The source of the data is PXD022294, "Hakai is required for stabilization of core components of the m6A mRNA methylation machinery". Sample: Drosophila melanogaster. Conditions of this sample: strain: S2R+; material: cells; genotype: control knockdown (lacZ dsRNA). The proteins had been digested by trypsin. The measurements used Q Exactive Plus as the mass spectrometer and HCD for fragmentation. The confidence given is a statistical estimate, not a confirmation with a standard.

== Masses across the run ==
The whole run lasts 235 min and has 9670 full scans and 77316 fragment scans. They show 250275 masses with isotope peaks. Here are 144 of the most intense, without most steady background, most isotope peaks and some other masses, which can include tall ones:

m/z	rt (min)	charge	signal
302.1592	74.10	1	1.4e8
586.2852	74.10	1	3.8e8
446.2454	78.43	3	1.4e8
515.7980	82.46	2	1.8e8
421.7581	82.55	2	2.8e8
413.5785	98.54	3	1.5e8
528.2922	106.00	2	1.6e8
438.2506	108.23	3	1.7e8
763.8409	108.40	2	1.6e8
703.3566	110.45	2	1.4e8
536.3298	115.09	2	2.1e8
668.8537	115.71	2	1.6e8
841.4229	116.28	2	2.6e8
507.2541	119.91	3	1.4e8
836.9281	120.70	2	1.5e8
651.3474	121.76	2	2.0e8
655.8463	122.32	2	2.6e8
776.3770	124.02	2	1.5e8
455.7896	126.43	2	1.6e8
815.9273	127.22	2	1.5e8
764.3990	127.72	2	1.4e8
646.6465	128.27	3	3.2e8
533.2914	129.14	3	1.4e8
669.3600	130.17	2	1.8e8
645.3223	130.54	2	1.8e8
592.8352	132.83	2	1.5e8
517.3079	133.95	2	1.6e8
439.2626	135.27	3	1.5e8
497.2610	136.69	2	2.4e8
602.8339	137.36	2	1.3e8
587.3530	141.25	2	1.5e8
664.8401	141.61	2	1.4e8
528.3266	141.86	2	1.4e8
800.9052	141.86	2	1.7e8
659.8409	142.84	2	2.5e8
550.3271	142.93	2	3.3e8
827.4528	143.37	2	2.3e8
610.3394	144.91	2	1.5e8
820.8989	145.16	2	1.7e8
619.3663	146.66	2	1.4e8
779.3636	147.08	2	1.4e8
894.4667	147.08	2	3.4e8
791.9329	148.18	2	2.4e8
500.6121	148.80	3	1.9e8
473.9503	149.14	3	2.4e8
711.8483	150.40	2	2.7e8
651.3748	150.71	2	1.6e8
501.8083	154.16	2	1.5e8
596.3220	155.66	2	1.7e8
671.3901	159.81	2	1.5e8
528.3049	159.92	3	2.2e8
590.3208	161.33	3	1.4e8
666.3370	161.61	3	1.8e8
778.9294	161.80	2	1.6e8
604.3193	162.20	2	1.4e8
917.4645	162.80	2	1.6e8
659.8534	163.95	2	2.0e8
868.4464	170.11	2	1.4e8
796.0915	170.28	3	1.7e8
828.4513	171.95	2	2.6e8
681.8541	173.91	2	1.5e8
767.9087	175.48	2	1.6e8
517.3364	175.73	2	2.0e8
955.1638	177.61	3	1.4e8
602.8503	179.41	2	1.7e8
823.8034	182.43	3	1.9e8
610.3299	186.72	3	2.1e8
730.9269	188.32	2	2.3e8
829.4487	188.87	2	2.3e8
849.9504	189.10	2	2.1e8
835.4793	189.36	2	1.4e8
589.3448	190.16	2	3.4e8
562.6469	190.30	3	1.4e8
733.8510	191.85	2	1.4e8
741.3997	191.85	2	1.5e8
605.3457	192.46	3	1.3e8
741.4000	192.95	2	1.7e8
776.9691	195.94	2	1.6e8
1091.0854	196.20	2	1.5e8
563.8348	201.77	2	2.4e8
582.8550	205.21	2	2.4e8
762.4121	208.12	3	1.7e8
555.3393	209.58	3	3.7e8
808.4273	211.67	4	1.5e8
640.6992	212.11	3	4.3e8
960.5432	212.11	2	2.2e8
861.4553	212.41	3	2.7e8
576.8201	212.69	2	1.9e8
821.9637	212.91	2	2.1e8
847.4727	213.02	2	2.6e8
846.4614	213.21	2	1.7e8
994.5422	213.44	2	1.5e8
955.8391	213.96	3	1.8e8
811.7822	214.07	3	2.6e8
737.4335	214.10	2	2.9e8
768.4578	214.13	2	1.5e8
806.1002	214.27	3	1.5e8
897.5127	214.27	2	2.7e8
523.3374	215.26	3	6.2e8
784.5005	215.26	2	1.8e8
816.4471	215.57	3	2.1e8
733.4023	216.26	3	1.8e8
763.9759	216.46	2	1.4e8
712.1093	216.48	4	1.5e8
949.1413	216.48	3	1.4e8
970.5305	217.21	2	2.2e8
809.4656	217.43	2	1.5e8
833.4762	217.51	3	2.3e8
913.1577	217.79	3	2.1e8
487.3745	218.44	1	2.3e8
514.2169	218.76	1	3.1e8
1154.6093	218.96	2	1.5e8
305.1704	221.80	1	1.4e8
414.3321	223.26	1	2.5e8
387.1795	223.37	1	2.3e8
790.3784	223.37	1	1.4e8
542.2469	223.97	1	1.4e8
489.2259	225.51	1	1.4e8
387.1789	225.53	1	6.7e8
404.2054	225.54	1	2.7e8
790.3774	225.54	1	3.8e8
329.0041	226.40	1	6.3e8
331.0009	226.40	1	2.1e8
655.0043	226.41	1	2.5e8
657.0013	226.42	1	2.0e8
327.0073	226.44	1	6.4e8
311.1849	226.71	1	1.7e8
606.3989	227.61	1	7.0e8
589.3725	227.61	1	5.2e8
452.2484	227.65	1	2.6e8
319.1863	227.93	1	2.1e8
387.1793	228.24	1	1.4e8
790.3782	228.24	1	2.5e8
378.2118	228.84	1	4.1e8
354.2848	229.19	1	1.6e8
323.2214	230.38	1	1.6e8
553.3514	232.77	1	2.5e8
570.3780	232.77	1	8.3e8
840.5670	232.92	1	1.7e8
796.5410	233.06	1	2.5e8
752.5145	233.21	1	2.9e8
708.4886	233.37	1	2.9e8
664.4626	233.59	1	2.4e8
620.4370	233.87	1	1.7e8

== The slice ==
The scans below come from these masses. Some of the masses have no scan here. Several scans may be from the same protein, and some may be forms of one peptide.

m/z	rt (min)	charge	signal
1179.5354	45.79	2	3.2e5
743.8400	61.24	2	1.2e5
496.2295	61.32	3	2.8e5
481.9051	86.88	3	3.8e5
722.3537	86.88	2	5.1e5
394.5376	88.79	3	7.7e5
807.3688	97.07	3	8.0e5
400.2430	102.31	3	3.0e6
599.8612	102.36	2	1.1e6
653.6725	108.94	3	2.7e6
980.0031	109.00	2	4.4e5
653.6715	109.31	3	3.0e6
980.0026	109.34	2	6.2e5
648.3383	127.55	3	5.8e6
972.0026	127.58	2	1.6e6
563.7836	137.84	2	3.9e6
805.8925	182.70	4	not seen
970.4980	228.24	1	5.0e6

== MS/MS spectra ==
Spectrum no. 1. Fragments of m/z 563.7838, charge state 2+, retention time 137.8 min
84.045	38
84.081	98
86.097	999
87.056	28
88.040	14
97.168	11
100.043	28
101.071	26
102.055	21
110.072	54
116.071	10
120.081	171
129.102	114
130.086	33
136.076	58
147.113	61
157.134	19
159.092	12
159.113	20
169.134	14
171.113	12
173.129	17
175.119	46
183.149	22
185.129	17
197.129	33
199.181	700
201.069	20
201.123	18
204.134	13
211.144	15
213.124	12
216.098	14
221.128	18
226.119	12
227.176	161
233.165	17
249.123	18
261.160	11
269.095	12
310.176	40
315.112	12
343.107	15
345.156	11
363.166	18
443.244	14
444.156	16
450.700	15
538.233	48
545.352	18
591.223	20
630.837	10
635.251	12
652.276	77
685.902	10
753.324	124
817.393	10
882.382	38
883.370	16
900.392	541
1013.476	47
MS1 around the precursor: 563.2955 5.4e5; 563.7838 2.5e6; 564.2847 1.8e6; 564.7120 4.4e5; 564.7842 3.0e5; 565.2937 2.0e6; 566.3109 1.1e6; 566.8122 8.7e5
Candidate sequences:
1. LIFTNC(nem)YK - 0.99
Source protein: Homeotic protein female sterile (fs(1)h, P13709)
Peak labels: 84.081 (imm. K-NH3) | 86.097 (imm. L/I) | 87.056 (imm. N) | 120.081 (imm. F) | 129.102 (y1-H2O) | 130.086 (y1-NH3) | 136.076 (imm. Y) | 147.113 (y1) | 199.181 (a2) | 216.098 (internal TN) | 221.128 (internal FT-CO) | 227.176 (b2) | 233.165 (internal IF-CO) | 249.123 (internal FT) | 261.160 (internal IF) | 310.176 (y2) | 315.112 (internal NC(nem)-CO) | 343.107 (internal NC(nem)) | 345.156 (internal FTN-H2O) | 363.166 (internal FTN) | 444.156 (internal TNC(nem)) | 450.700 (y6++) | 538.233 (y3) | 591.223 (internal FTNC(nem)) | 635.251 (y4-NH3) | 652.276 (y4) | 753.324 (y5) | 817.393 (b6) | 882.382 (y6-H2O) | 883.370 (y6-NH3) | 900.392 (y6) | 1013.476 (y7)

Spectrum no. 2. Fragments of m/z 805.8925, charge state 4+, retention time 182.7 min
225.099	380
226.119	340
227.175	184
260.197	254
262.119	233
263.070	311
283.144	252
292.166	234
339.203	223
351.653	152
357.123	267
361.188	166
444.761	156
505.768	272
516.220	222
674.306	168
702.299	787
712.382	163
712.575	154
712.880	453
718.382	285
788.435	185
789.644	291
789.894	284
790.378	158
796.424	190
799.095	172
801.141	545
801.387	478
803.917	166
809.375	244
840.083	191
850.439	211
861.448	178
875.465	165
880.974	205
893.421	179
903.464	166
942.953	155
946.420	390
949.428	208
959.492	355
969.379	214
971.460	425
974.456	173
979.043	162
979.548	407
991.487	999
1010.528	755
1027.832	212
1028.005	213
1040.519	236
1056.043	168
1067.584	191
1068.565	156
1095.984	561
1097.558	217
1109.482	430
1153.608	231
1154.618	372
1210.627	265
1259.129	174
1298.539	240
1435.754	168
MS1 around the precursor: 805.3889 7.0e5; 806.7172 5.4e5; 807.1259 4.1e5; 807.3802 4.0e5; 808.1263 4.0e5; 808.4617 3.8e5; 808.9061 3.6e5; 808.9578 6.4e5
Candidate sequences:
1. HSGYAWPFYKPVDAEM(ox)LGLHDYHDIIK via the M+2 peak - 0.99
Source protein: Homeotic protein female sterile (fs(1)h, P13709)
Peak labels: 225.099 (b2) | 260.197 (y2) | 351.653 (b6++) | 516.220 (b5) | 674.306 (a6) | 702.299 (b6) | 788.435 (y6) | 801.141 (p-NH3++++) | 801.387 (b14-H2O++) | 893.421 (y15++) | 903.464 (y7) | 942.953 (y16++) | 946.420 (b8) | 949.428 (b24+++) | 959.492 (y17-CH4SO++) | 991.487 (y17++) | 1027.832 (y26+++) | 1040.519 (y8) | 1109.482 (b9) | 1153.608 (y9) | 1154.618 (y9 isotope) | 1210.627 (y10) | 1259.129 (y21++)

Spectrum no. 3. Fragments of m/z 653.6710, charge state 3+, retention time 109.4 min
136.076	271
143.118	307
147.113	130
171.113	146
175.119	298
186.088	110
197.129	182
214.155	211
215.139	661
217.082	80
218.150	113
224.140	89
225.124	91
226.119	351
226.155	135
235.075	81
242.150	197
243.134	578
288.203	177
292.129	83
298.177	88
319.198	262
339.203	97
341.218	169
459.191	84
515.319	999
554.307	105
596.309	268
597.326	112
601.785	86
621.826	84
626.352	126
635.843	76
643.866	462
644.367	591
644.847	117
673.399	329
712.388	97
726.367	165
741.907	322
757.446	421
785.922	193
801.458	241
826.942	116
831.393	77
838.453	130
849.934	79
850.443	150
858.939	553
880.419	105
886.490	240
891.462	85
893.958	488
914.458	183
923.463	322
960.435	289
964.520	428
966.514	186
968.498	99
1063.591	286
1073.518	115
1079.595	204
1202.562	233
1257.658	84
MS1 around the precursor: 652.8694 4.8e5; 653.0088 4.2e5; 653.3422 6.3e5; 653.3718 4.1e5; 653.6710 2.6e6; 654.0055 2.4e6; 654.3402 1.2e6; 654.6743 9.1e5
Candidate sequences:
1. IESM(ox)PKEELELEPVTAK - 0.99
Source protein: Homeotic protein female sterile (fs(1)h, P13709)
Peak labels: 147.113 (y1) | 197.129 (internal PV) | 215.139 (a2) | 217.082 (internal ES) | 218.150 (y2) | 225.124 (b2-H2O) | 226.155 (internal PK) | 235.075 (internal SM(ox)) | 243.134 (b2) | 298.177 (internal PVT) | 319.198 (y3) | 459.191 (b4-H2O) | 515.319 (y5) | 597.326 (internal PKEEL) | 601.785 (b10++) | 626.352 (y6-H2O) | 644.367 (y6) | 726.367 (internal PKEELE) | 741.907 (y13++) | 757.446 (y7) | 826.942 (y15-CH4SO++) | 831.393 (b7) | 849.934 (y15-H2O++) | 850.443 (y15-H2O++ isotope) | 858.939 (y15++) | 886.490 (y8) | 891.462 (y16-CH4SO++) | 914.458 (y16-H2O++) | 923.463 (y16++) | 960.435 (b8) | 1073.518 (b9) | 1202.562 (b10) | 1257.658 (y11)

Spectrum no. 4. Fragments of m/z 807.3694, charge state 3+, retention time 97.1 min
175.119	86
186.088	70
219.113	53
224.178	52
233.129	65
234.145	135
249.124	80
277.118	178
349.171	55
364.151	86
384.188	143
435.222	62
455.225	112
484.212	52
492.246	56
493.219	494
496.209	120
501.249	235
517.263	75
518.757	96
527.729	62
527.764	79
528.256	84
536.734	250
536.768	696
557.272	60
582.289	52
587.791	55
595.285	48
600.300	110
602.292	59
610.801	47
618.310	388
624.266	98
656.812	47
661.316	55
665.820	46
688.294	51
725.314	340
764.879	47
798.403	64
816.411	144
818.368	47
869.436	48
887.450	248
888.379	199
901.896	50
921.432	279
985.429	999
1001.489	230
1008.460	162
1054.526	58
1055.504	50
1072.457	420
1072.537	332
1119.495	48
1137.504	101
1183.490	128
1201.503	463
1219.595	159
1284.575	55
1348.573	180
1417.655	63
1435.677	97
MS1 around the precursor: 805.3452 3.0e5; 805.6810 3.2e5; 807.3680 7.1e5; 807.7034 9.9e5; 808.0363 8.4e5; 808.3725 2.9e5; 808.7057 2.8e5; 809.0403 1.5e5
Candidate sequences:
1. KADTTTPTANAFESPYTQM(ox)DSK - 0.99
Source protein: Homeotic protein female sterile (fs(1)h, P13709)
Peak labels: 186.088 (internal AN) | 219.113 (internal AF) | 234.145 (y2) | 249.124 (internal FE-CO) | 277.118 (internal FE) | 349.171 (y3) | 364.151 (internal FES) | 384.188 (internal PTAN) | 435.222 (b9-H2O++) | 455.225 (internal PTANA) | 484.212 (y8-H2O++) | 492.246 (b10-H2O++) | 493.219 (y8++) | 496.209 (y4) | 501.249 (b10++) | 517.263 (b5) | 527.729 (y9-H2O++) | 527.764 (b11-H2O++) | 528.256 (b11-NH3++) | 536.734 (y9++) | 536.768 (b11++) | 600.300 (b6-H2O) | 602.292 (internal PTANAF) | 618.310 (b6) | 624.266 (y5) | 661.316 (y6-CH4SO) | 665.820 (b13-H2O++) | 725.314 (y6) | 798.403 (b8-H2O) | 816.411 (b8) | 869.436 (b9-H2O) | 887.450 (b9) | 888.379 (y7) | 901.896 (y16++) | 921.432 (y8-CH4SO) | 985.429 (y8) | 1001.489 (b10) | 1008.460 (y9-CH4SO) | 1054.526 (b11-H2O) | 1055.504 (b11-NH3) | 1072.457 (y9) | 1072.537 (b11) | 1137.504 (b21++) | 1183.490 (y10-H2O) | 1201.503 (y10) | 1219.595 (b12) | 1284.575 (y11-CH4SO) | 1348.573 (y11) | 1417.655 (b14-H2O) | 1435.677 (b14)

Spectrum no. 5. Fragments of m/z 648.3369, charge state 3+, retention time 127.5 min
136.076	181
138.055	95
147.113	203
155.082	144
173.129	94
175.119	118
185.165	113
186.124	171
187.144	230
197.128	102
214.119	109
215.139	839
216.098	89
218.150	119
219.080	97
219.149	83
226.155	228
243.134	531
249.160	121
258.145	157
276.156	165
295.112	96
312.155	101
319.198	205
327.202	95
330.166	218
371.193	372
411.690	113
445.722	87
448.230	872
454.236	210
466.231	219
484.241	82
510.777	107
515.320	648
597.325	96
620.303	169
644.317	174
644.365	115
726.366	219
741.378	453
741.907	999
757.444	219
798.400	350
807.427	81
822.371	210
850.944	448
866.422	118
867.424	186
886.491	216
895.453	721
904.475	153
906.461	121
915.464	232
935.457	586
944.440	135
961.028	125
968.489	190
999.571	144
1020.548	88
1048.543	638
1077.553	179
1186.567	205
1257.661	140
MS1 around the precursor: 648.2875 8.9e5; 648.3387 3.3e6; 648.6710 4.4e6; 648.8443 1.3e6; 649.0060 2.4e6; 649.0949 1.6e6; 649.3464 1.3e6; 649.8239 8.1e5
Compared with scan 3, the neutral mass is about 16.00 Da lighter. Shared peaks include that scan's y2, y3, y5, y6, y7, y8, y11 and y13++. Moved by the same mass, divided by the ion's charge: that scan's b8 to 944.440, b10 to 1186.567, y15++ to 850.944, y16++ to 915.464.
Candidate sequences:
1. IESMPKEELELEPVTAK - 0.99
Source protein: Homeotic protein female sterile (fs(1)h, P13709)
Peak labels: 147.113 (y1) | 215.139 (a2) | 218.150 (y2) | 243.134 (b2) | 249.160 (y5-H2O++) | 312.155 (b3-H2O) | 319.198 (y3) | 330.166 (b3) | 484.241 (internal PKEE) | 515.320 (y5) | 597.325 (internal PKEEL) | 644.365 (y6) | 726.366 (internal PKEELE) | 741.907 (y13++) | 757.444 (y7) | 807.427 (y14++) | 850.944 (y15++) | 886.491 (y8) | 906.461 (y16-H2O++) | 915.464 (y16++) | 944.440 (b8) | 999.571 (y9) | 1186.567 (b10) | 1257.661 (y11)

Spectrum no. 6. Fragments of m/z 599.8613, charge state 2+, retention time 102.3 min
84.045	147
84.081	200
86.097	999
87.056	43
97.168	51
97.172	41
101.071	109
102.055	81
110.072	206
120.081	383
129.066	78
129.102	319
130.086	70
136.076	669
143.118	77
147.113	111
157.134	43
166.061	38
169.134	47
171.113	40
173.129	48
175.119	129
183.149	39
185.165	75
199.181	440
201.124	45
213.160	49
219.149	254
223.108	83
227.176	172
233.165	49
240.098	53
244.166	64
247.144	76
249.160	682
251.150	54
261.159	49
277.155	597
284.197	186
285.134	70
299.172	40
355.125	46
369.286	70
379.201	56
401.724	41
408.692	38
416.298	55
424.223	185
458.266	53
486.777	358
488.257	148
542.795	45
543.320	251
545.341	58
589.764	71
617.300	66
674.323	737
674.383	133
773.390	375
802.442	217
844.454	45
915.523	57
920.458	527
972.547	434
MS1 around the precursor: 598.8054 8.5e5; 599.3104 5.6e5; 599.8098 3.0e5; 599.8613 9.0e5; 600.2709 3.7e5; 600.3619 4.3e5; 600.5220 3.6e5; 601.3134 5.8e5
Candidate sequences:
1. LLGLQEEIRK - 0.99
Source protein: Homeotic protein female sterile (fs(1)h, P13709)
Peak labels: 84.045 (imm. E-H2O) | 84.081 (imm. K-NH3) | 86.097 (imm. L/I) | 101.071 (imm. Q) | 102.055 (imm. E) | 129.102 (y1-H2O) | 130.086 (y1-NH3) | 147.113 (y1) | 199.181 (a2) | 227.176 (b2) | 284.197 (b3) | 299.172 (internal GLQ) | 401.724 (y6++) | 416.298 (y3) | 458.266 (y7++) | 486.777 (y8++) | 543.320 (y9++) | 545.341 (y4) | 674.383 (y5) | 802.442 (y6) | 915.523 (y7) | 972.547 (y8)
Likely also present: YLFVGEGQQR, 2+, precursor 598.81. Ions: 175.119 (y1) | 277.155 (b2) | 424.223 (b3) | 488.257 (y4) | 617.300 (y5) | 674.323 (y6) | 773.390 (y7) | 920.458 (y8)

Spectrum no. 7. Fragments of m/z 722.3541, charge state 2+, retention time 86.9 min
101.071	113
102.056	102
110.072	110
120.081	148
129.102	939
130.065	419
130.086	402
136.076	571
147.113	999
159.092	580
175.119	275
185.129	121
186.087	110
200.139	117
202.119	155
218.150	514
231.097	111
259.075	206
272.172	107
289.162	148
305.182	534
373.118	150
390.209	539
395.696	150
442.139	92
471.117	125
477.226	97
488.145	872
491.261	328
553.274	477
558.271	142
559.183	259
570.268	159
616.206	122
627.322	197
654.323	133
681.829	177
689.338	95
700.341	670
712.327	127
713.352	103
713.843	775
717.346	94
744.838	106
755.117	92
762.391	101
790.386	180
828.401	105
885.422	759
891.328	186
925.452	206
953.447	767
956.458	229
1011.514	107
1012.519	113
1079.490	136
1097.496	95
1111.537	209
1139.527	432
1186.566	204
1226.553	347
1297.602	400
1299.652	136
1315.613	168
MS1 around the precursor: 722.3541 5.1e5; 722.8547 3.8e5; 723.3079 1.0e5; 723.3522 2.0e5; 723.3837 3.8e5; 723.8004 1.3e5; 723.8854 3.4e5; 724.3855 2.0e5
Candidate sequences:
1. RLENNYYWSAK - 0.99
Source protein: Homeotic protein female sterile (fs(1)h, P13709)
Peak labels: 102.056 (imm. E) | 129.102 (y1-H2O) | 130.086 (y1-NH3) | 136.076 (imm. Y) | 147.113 (y1) | 159.092 (imm. W) | 200.139 (y2-H2O) | 218.150 (y2) | 305.182 (y3) | 395.696 (b6++) | 477.226 (b7++) | 491.261 (y4) | 570.268 (b8++) | 627.322 (b5) | 654.323 (y5) | 713.352 (p-H2O++) | 713.843 (p-NH3++) | 762.391 (a6) | 790.386 (b6) | 925.452 (a7) | 953.447 (b7) | 1111.537 (a8) | 1139.527 (b8) | 1226.553 (b9) | 1297.602 (b10)

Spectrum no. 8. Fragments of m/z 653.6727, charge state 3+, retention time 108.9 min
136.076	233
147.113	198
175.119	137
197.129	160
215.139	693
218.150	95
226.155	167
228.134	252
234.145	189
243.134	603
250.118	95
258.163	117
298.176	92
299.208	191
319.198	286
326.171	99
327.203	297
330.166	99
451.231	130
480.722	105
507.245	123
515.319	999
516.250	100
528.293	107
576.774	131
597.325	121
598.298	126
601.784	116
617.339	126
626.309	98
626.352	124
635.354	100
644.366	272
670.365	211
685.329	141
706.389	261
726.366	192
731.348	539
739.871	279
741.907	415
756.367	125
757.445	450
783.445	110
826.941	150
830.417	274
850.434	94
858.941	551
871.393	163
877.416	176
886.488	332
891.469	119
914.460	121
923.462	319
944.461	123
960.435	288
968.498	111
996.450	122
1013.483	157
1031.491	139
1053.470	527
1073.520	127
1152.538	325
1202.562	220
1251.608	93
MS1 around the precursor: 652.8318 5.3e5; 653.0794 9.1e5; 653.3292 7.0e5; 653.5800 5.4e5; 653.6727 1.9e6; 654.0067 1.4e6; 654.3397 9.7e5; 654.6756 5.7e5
Same precursor as scan 3 and at about the same time. The peaks in common include that scan's y3, y5, y6, y7, y8, y13++, y15++ and y16++.
Candidate sequences:
1. IESM(ox)PKEELELEPVTAK - 0.99
Source protein: Homeotic protein female sterile (fs(1)h, P13709)
Peak labels: 147.113 (y1) | 197.129 (internal PV) | 215.139 (a2) | 218.150 (y2) | 226.155 (internal PK) | 243.134 (b2) | 258.163 (y5++) | 298.176 (internal PVT) | 319.198 (y3) | 326.171 (internal EPV) | 330.166 (b3) | 480.722 (b8++) | 515.319 (y5) | 597.325 (internal PKEEL) | 601.784 (b10++) | 626.352 (y6-H2O) | 644.366 (y6) | 685.329 (b6-NH3) | 726.366 (internal PKEELE) | 741.907 (y13++) | 757.445 (y7) | 826.941 (y15-CH4SO++) | 850.434 (y15-NH3++) | 858.941 (y15++) | 886.488 (y8) | 891.469 (y16-CH4SO++) | 914.460 (y16-H2O++) | 923.462 (y16++) | 960.435 (b8) | 1073.520 (b9) | 1202.562 (b10)

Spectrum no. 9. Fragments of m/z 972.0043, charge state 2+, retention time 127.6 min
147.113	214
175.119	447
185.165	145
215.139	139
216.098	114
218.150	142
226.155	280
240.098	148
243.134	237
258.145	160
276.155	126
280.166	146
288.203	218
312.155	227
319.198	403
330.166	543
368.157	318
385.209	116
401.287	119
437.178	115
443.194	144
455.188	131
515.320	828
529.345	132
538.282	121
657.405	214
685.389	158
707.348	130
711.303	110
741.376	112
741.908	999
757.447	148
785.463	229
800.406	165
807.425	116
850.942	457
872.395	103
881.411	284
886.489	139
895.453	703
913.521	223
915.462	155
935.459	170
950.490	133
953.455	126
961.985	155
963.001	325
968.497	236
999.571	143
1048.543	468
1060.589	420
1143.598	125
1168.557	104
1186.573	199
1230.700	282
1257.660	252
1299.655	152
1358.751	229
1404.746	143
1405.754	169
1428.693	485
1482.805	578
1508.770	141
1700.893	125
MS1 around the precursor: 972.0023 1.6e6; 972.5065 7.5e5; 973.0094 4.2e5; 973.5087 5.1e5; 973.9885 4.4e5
The same neutral mass as scan 5, at another charge and at about the same time. Shared peaks include that scan's y7, y8, y9, y11, y13++, y14++, y15++ and y16++.
Candidate sequences:
1. IESMPKEELELEPVTAK - 0.99
Source protein: Homeotic protein female sterile (fs(1)h, P13709)
Peak labels: 147.113 (y1) | 215.139 (a2) | 218.150 (y2) | 226.155 (internal PK) | 243.134 (b2) | 258.145 (internal KE) | 312.155 (b3-H2O) | 319.198 (y3) | 330.166 (b3) | 443.194 (b4-H2O) | 515.320 (y5) | 741.908 (y13++) | 757.447 (y7) | 807.425 (y14++) | 850.942 (y15++) | 886.489 (y8) | 915.462 (y16++) | 963.001 (p-H2O++) | 999.571 (y9) | 1168.557 (b10-H2O) | 1186.573 (b10) | 1257.660 (y11) | 1299.655 (b11) | 1428.693 (b12) | 1482.805 (y13) | 1700.893 (y15)

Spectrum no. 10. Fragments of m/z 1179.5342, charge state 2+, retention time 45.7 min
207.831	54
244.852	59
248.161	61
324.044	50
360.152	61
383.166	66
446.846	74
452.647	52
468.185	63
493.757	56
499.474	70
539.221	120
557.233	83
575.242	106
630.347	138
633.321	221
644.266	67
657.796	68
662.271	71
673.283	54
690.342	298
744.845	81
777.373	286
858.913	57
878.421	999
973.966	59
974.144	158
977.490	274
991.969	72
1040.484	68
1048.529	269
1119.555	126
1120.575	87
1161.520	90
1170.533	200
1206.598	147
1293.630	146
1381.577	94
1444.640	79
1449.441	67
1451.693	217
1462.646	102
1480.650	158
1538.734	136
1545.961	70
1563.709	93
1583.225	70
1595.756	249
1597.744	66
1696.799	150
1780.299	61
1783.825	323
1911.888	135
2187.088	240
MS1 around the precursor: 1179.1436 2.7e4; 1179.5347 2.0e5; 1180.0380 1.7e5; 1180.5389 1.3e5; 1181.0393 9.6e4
Candidate sequences:
1. SSSGGAGASTGSGTSSAAVTSGPGSGSTK - 0.99
Source protein: Homeotic protein female sterile (fs(1)h, P13709)
Peak labels: 248.161 (y2) | 557.233 (b8-H2O) | 575.242 (b8) | 633.321 (y7) | 644.266 (b9-H2O) | 662.271 (b9) | 690.342 (y8) | 777.373 (y9) | 878.421 (y10) | 977.490 (y11) | 991.969 (y24++) | 1040.484 (y26-NH3++) | 1048.529 (y12) | 1119.555 (y13) | 1170.533 (p-H2O++) | 1206.598 (y14) | 1293.630 (y15) | 1381.577 (b18) | 1451.693 (y17) | 1462.646 (b19-H2O) | 1480.650 (b19) | 1538.734 (y18) | 1595.756 (y19) | 1696.799 (y20) | 1783.825 (y21) | 1911.888 (y23)

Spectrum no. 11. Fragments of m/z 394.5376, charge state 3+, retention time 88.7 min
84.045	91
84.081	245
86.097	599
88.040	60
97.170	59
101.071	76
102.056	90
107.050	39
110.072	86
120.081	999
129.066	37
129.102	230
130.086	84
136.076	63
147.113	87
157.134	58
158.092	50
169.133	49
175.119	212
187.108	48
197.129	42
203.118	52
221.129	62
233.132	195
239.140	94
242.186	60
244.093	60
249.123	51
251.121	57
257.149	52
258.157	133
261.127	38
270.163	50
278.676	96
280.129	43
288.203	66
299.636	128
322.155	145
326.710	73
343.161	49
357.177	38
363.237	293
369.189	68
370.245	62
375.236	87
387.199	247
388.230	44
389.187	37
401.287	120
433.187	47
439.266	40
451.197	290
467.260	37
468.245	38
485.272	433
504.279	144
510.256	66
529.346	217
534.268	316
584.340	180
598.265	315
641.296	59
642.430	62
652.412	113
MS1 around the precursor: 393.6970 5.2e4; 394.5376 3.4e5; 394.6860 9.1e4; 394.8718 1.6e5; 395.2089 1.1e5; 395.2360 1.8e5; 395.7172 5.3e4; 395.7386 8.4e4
Candidate sequences:
1. KLQDVFEM(ox)R - 0.99
Source protein: Homeotic protein female sterile (fs(1)h, P13709)
Peak labels: 84.045 (imm. E-H2O) | 84.081 (imm. K-NH3) | 86.097 (imm. L/I) | 88.040 (imm. D) | 101.071 (imm. Q) | 102.056 (imm. E) | 120.081 (imm. F) | 158.092 (y1-NH3) | 175.119 (y1) | 242.186 (b2) | 244.093 (internal QD) | 258.157 (y2-CH4SO) | 299.636 (y4++) | 322.155 (y2) | 343.161 (internal QDV) | 357.177 (internal LQD) | 370.245 (b3) | 387.199 (y3-CH4SO) | 433.187 (y3-H2O) | 451.197 (y3) | 467.260 (b4-H2O) | 468.245 (b4-NH3) | 485.272 (b4) | 534.268 (y4-CH4SO) | 584.340 (b5) | 598.265 (y4)

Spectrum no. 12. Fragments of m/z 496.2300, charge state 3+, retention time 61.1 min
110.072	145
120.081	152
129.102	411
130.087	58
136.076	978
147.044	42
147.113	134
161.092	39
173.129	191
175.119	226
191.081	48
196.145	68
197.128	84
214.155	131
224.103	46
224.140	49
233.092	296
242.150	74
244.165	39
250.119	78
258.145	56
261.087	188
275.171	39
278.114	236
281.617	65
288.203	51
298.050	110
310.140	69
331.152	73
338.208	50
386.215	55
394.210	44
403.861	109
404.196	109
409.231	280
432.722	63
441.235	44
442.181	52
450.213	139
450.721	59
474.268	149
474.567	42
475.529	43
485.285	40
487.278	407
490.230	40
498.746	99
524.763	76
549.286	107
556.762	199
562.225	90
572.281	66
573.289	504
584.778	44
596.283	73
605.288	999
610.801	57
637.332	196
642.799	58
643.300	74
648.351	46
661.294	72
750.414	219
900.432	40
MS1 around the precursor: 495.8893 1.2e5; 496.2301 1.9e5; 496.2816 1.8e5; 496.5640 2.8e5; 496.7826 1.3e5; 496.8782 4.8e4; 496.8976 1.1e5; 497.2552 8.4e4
Candidate sequences:
1. YNPPDHDVVAM(ox)GR - 0.99
Source protein: Homeotic protein female sterile (fs(1)h, P13709)
Peak labels: 110.072 (imm. H) | 136.076 (imm. Y) | 175.119 (y1) | 250.119 (a2) | 261.087 (b2-NH3) | 278.114 (b2) | 310.140 (internal PPD) | 386.215 (y4-CH4SO) | 403.861 (y11+++) | 404.196 (y11+++ isotope) | 450.213 (y4) | 450.721 (y8++) | 485.285 (y5-CH4SO) | 490.230 (p-H2O+++) | 524.763 (y10-CH4SO++) | 549.286 (y5) | 556.762 (y10++) | 562.225 (internal PPDHD) | 573.289 (y11-CH4SO++) | 596.283 (y11-H2O++) | 605.288 (y11++) | 648.351 (y6) | 661.294 (internal PPDHDV) | 900.432 (y8)

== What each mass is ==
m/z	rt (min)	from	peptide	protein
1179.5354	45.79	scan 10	SSSGGAGASTGSGTSSAAVTSGPGSGSTK	fs(1)h
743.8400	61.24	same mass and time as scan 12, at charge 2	YNPPDHDVVAM(ox)GR	fs(1)h
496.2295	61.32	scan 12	YNPPDHDVVAM(ox)GR	fs(1)h
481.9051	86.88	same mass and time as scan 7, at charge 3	RLENNYYWSAK	fs(1)h
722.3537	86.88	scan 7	RLENNYYWSAK	fs(1)h
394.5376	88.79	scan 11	KLQDVFEM(ox)R	fs(1)h
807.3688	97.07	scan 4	KADTTTPTANAFESPYTQM(ox)DSK	fs(1)h
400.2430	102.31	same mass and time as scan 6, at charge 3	LLGLQEEIRK	fs(1)h
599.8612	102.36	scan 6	LLGLQEEIRK	fs(1)h
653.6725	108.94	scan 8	IESM(ox)PKEELELEPVTAK	fs(1)h
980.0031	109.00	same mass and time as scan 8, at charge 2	IESM(ox)PKEELELEPVTAK	fs(1)h
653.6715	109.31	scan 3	IESM(ox)PKEELELEPVTAK	fs(1)h
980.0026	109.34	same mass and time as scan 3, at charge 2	IESM(ox)PKEELELEPVTAK	fs(1)h
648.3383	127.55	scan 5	IESMPKEELELEPVTAK	fs(1)h
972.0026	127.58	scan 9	IESMPKEELELEPVTAK	fs(1)h
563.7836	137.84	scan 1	LIFTNC(nem)YK	fs(1)h
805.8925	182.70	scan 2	HSGYAWPFYKPVDAEM(ox)LGLHDYHDIIK via the M+2 peak	fs(1)h
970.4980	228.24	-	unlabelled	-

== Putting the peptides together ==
- Scans 1, 2, 3, 4, 5, 6, 7, 8, 9, 10, 11 and 12: 9 peptides of Homeotic protein female sterile (fs(1)h, P13709). These scans cover residues 89-99, 137-153, 167-195, 401-422, 496-522, 551-580 and 664-673 of its 2038 residues.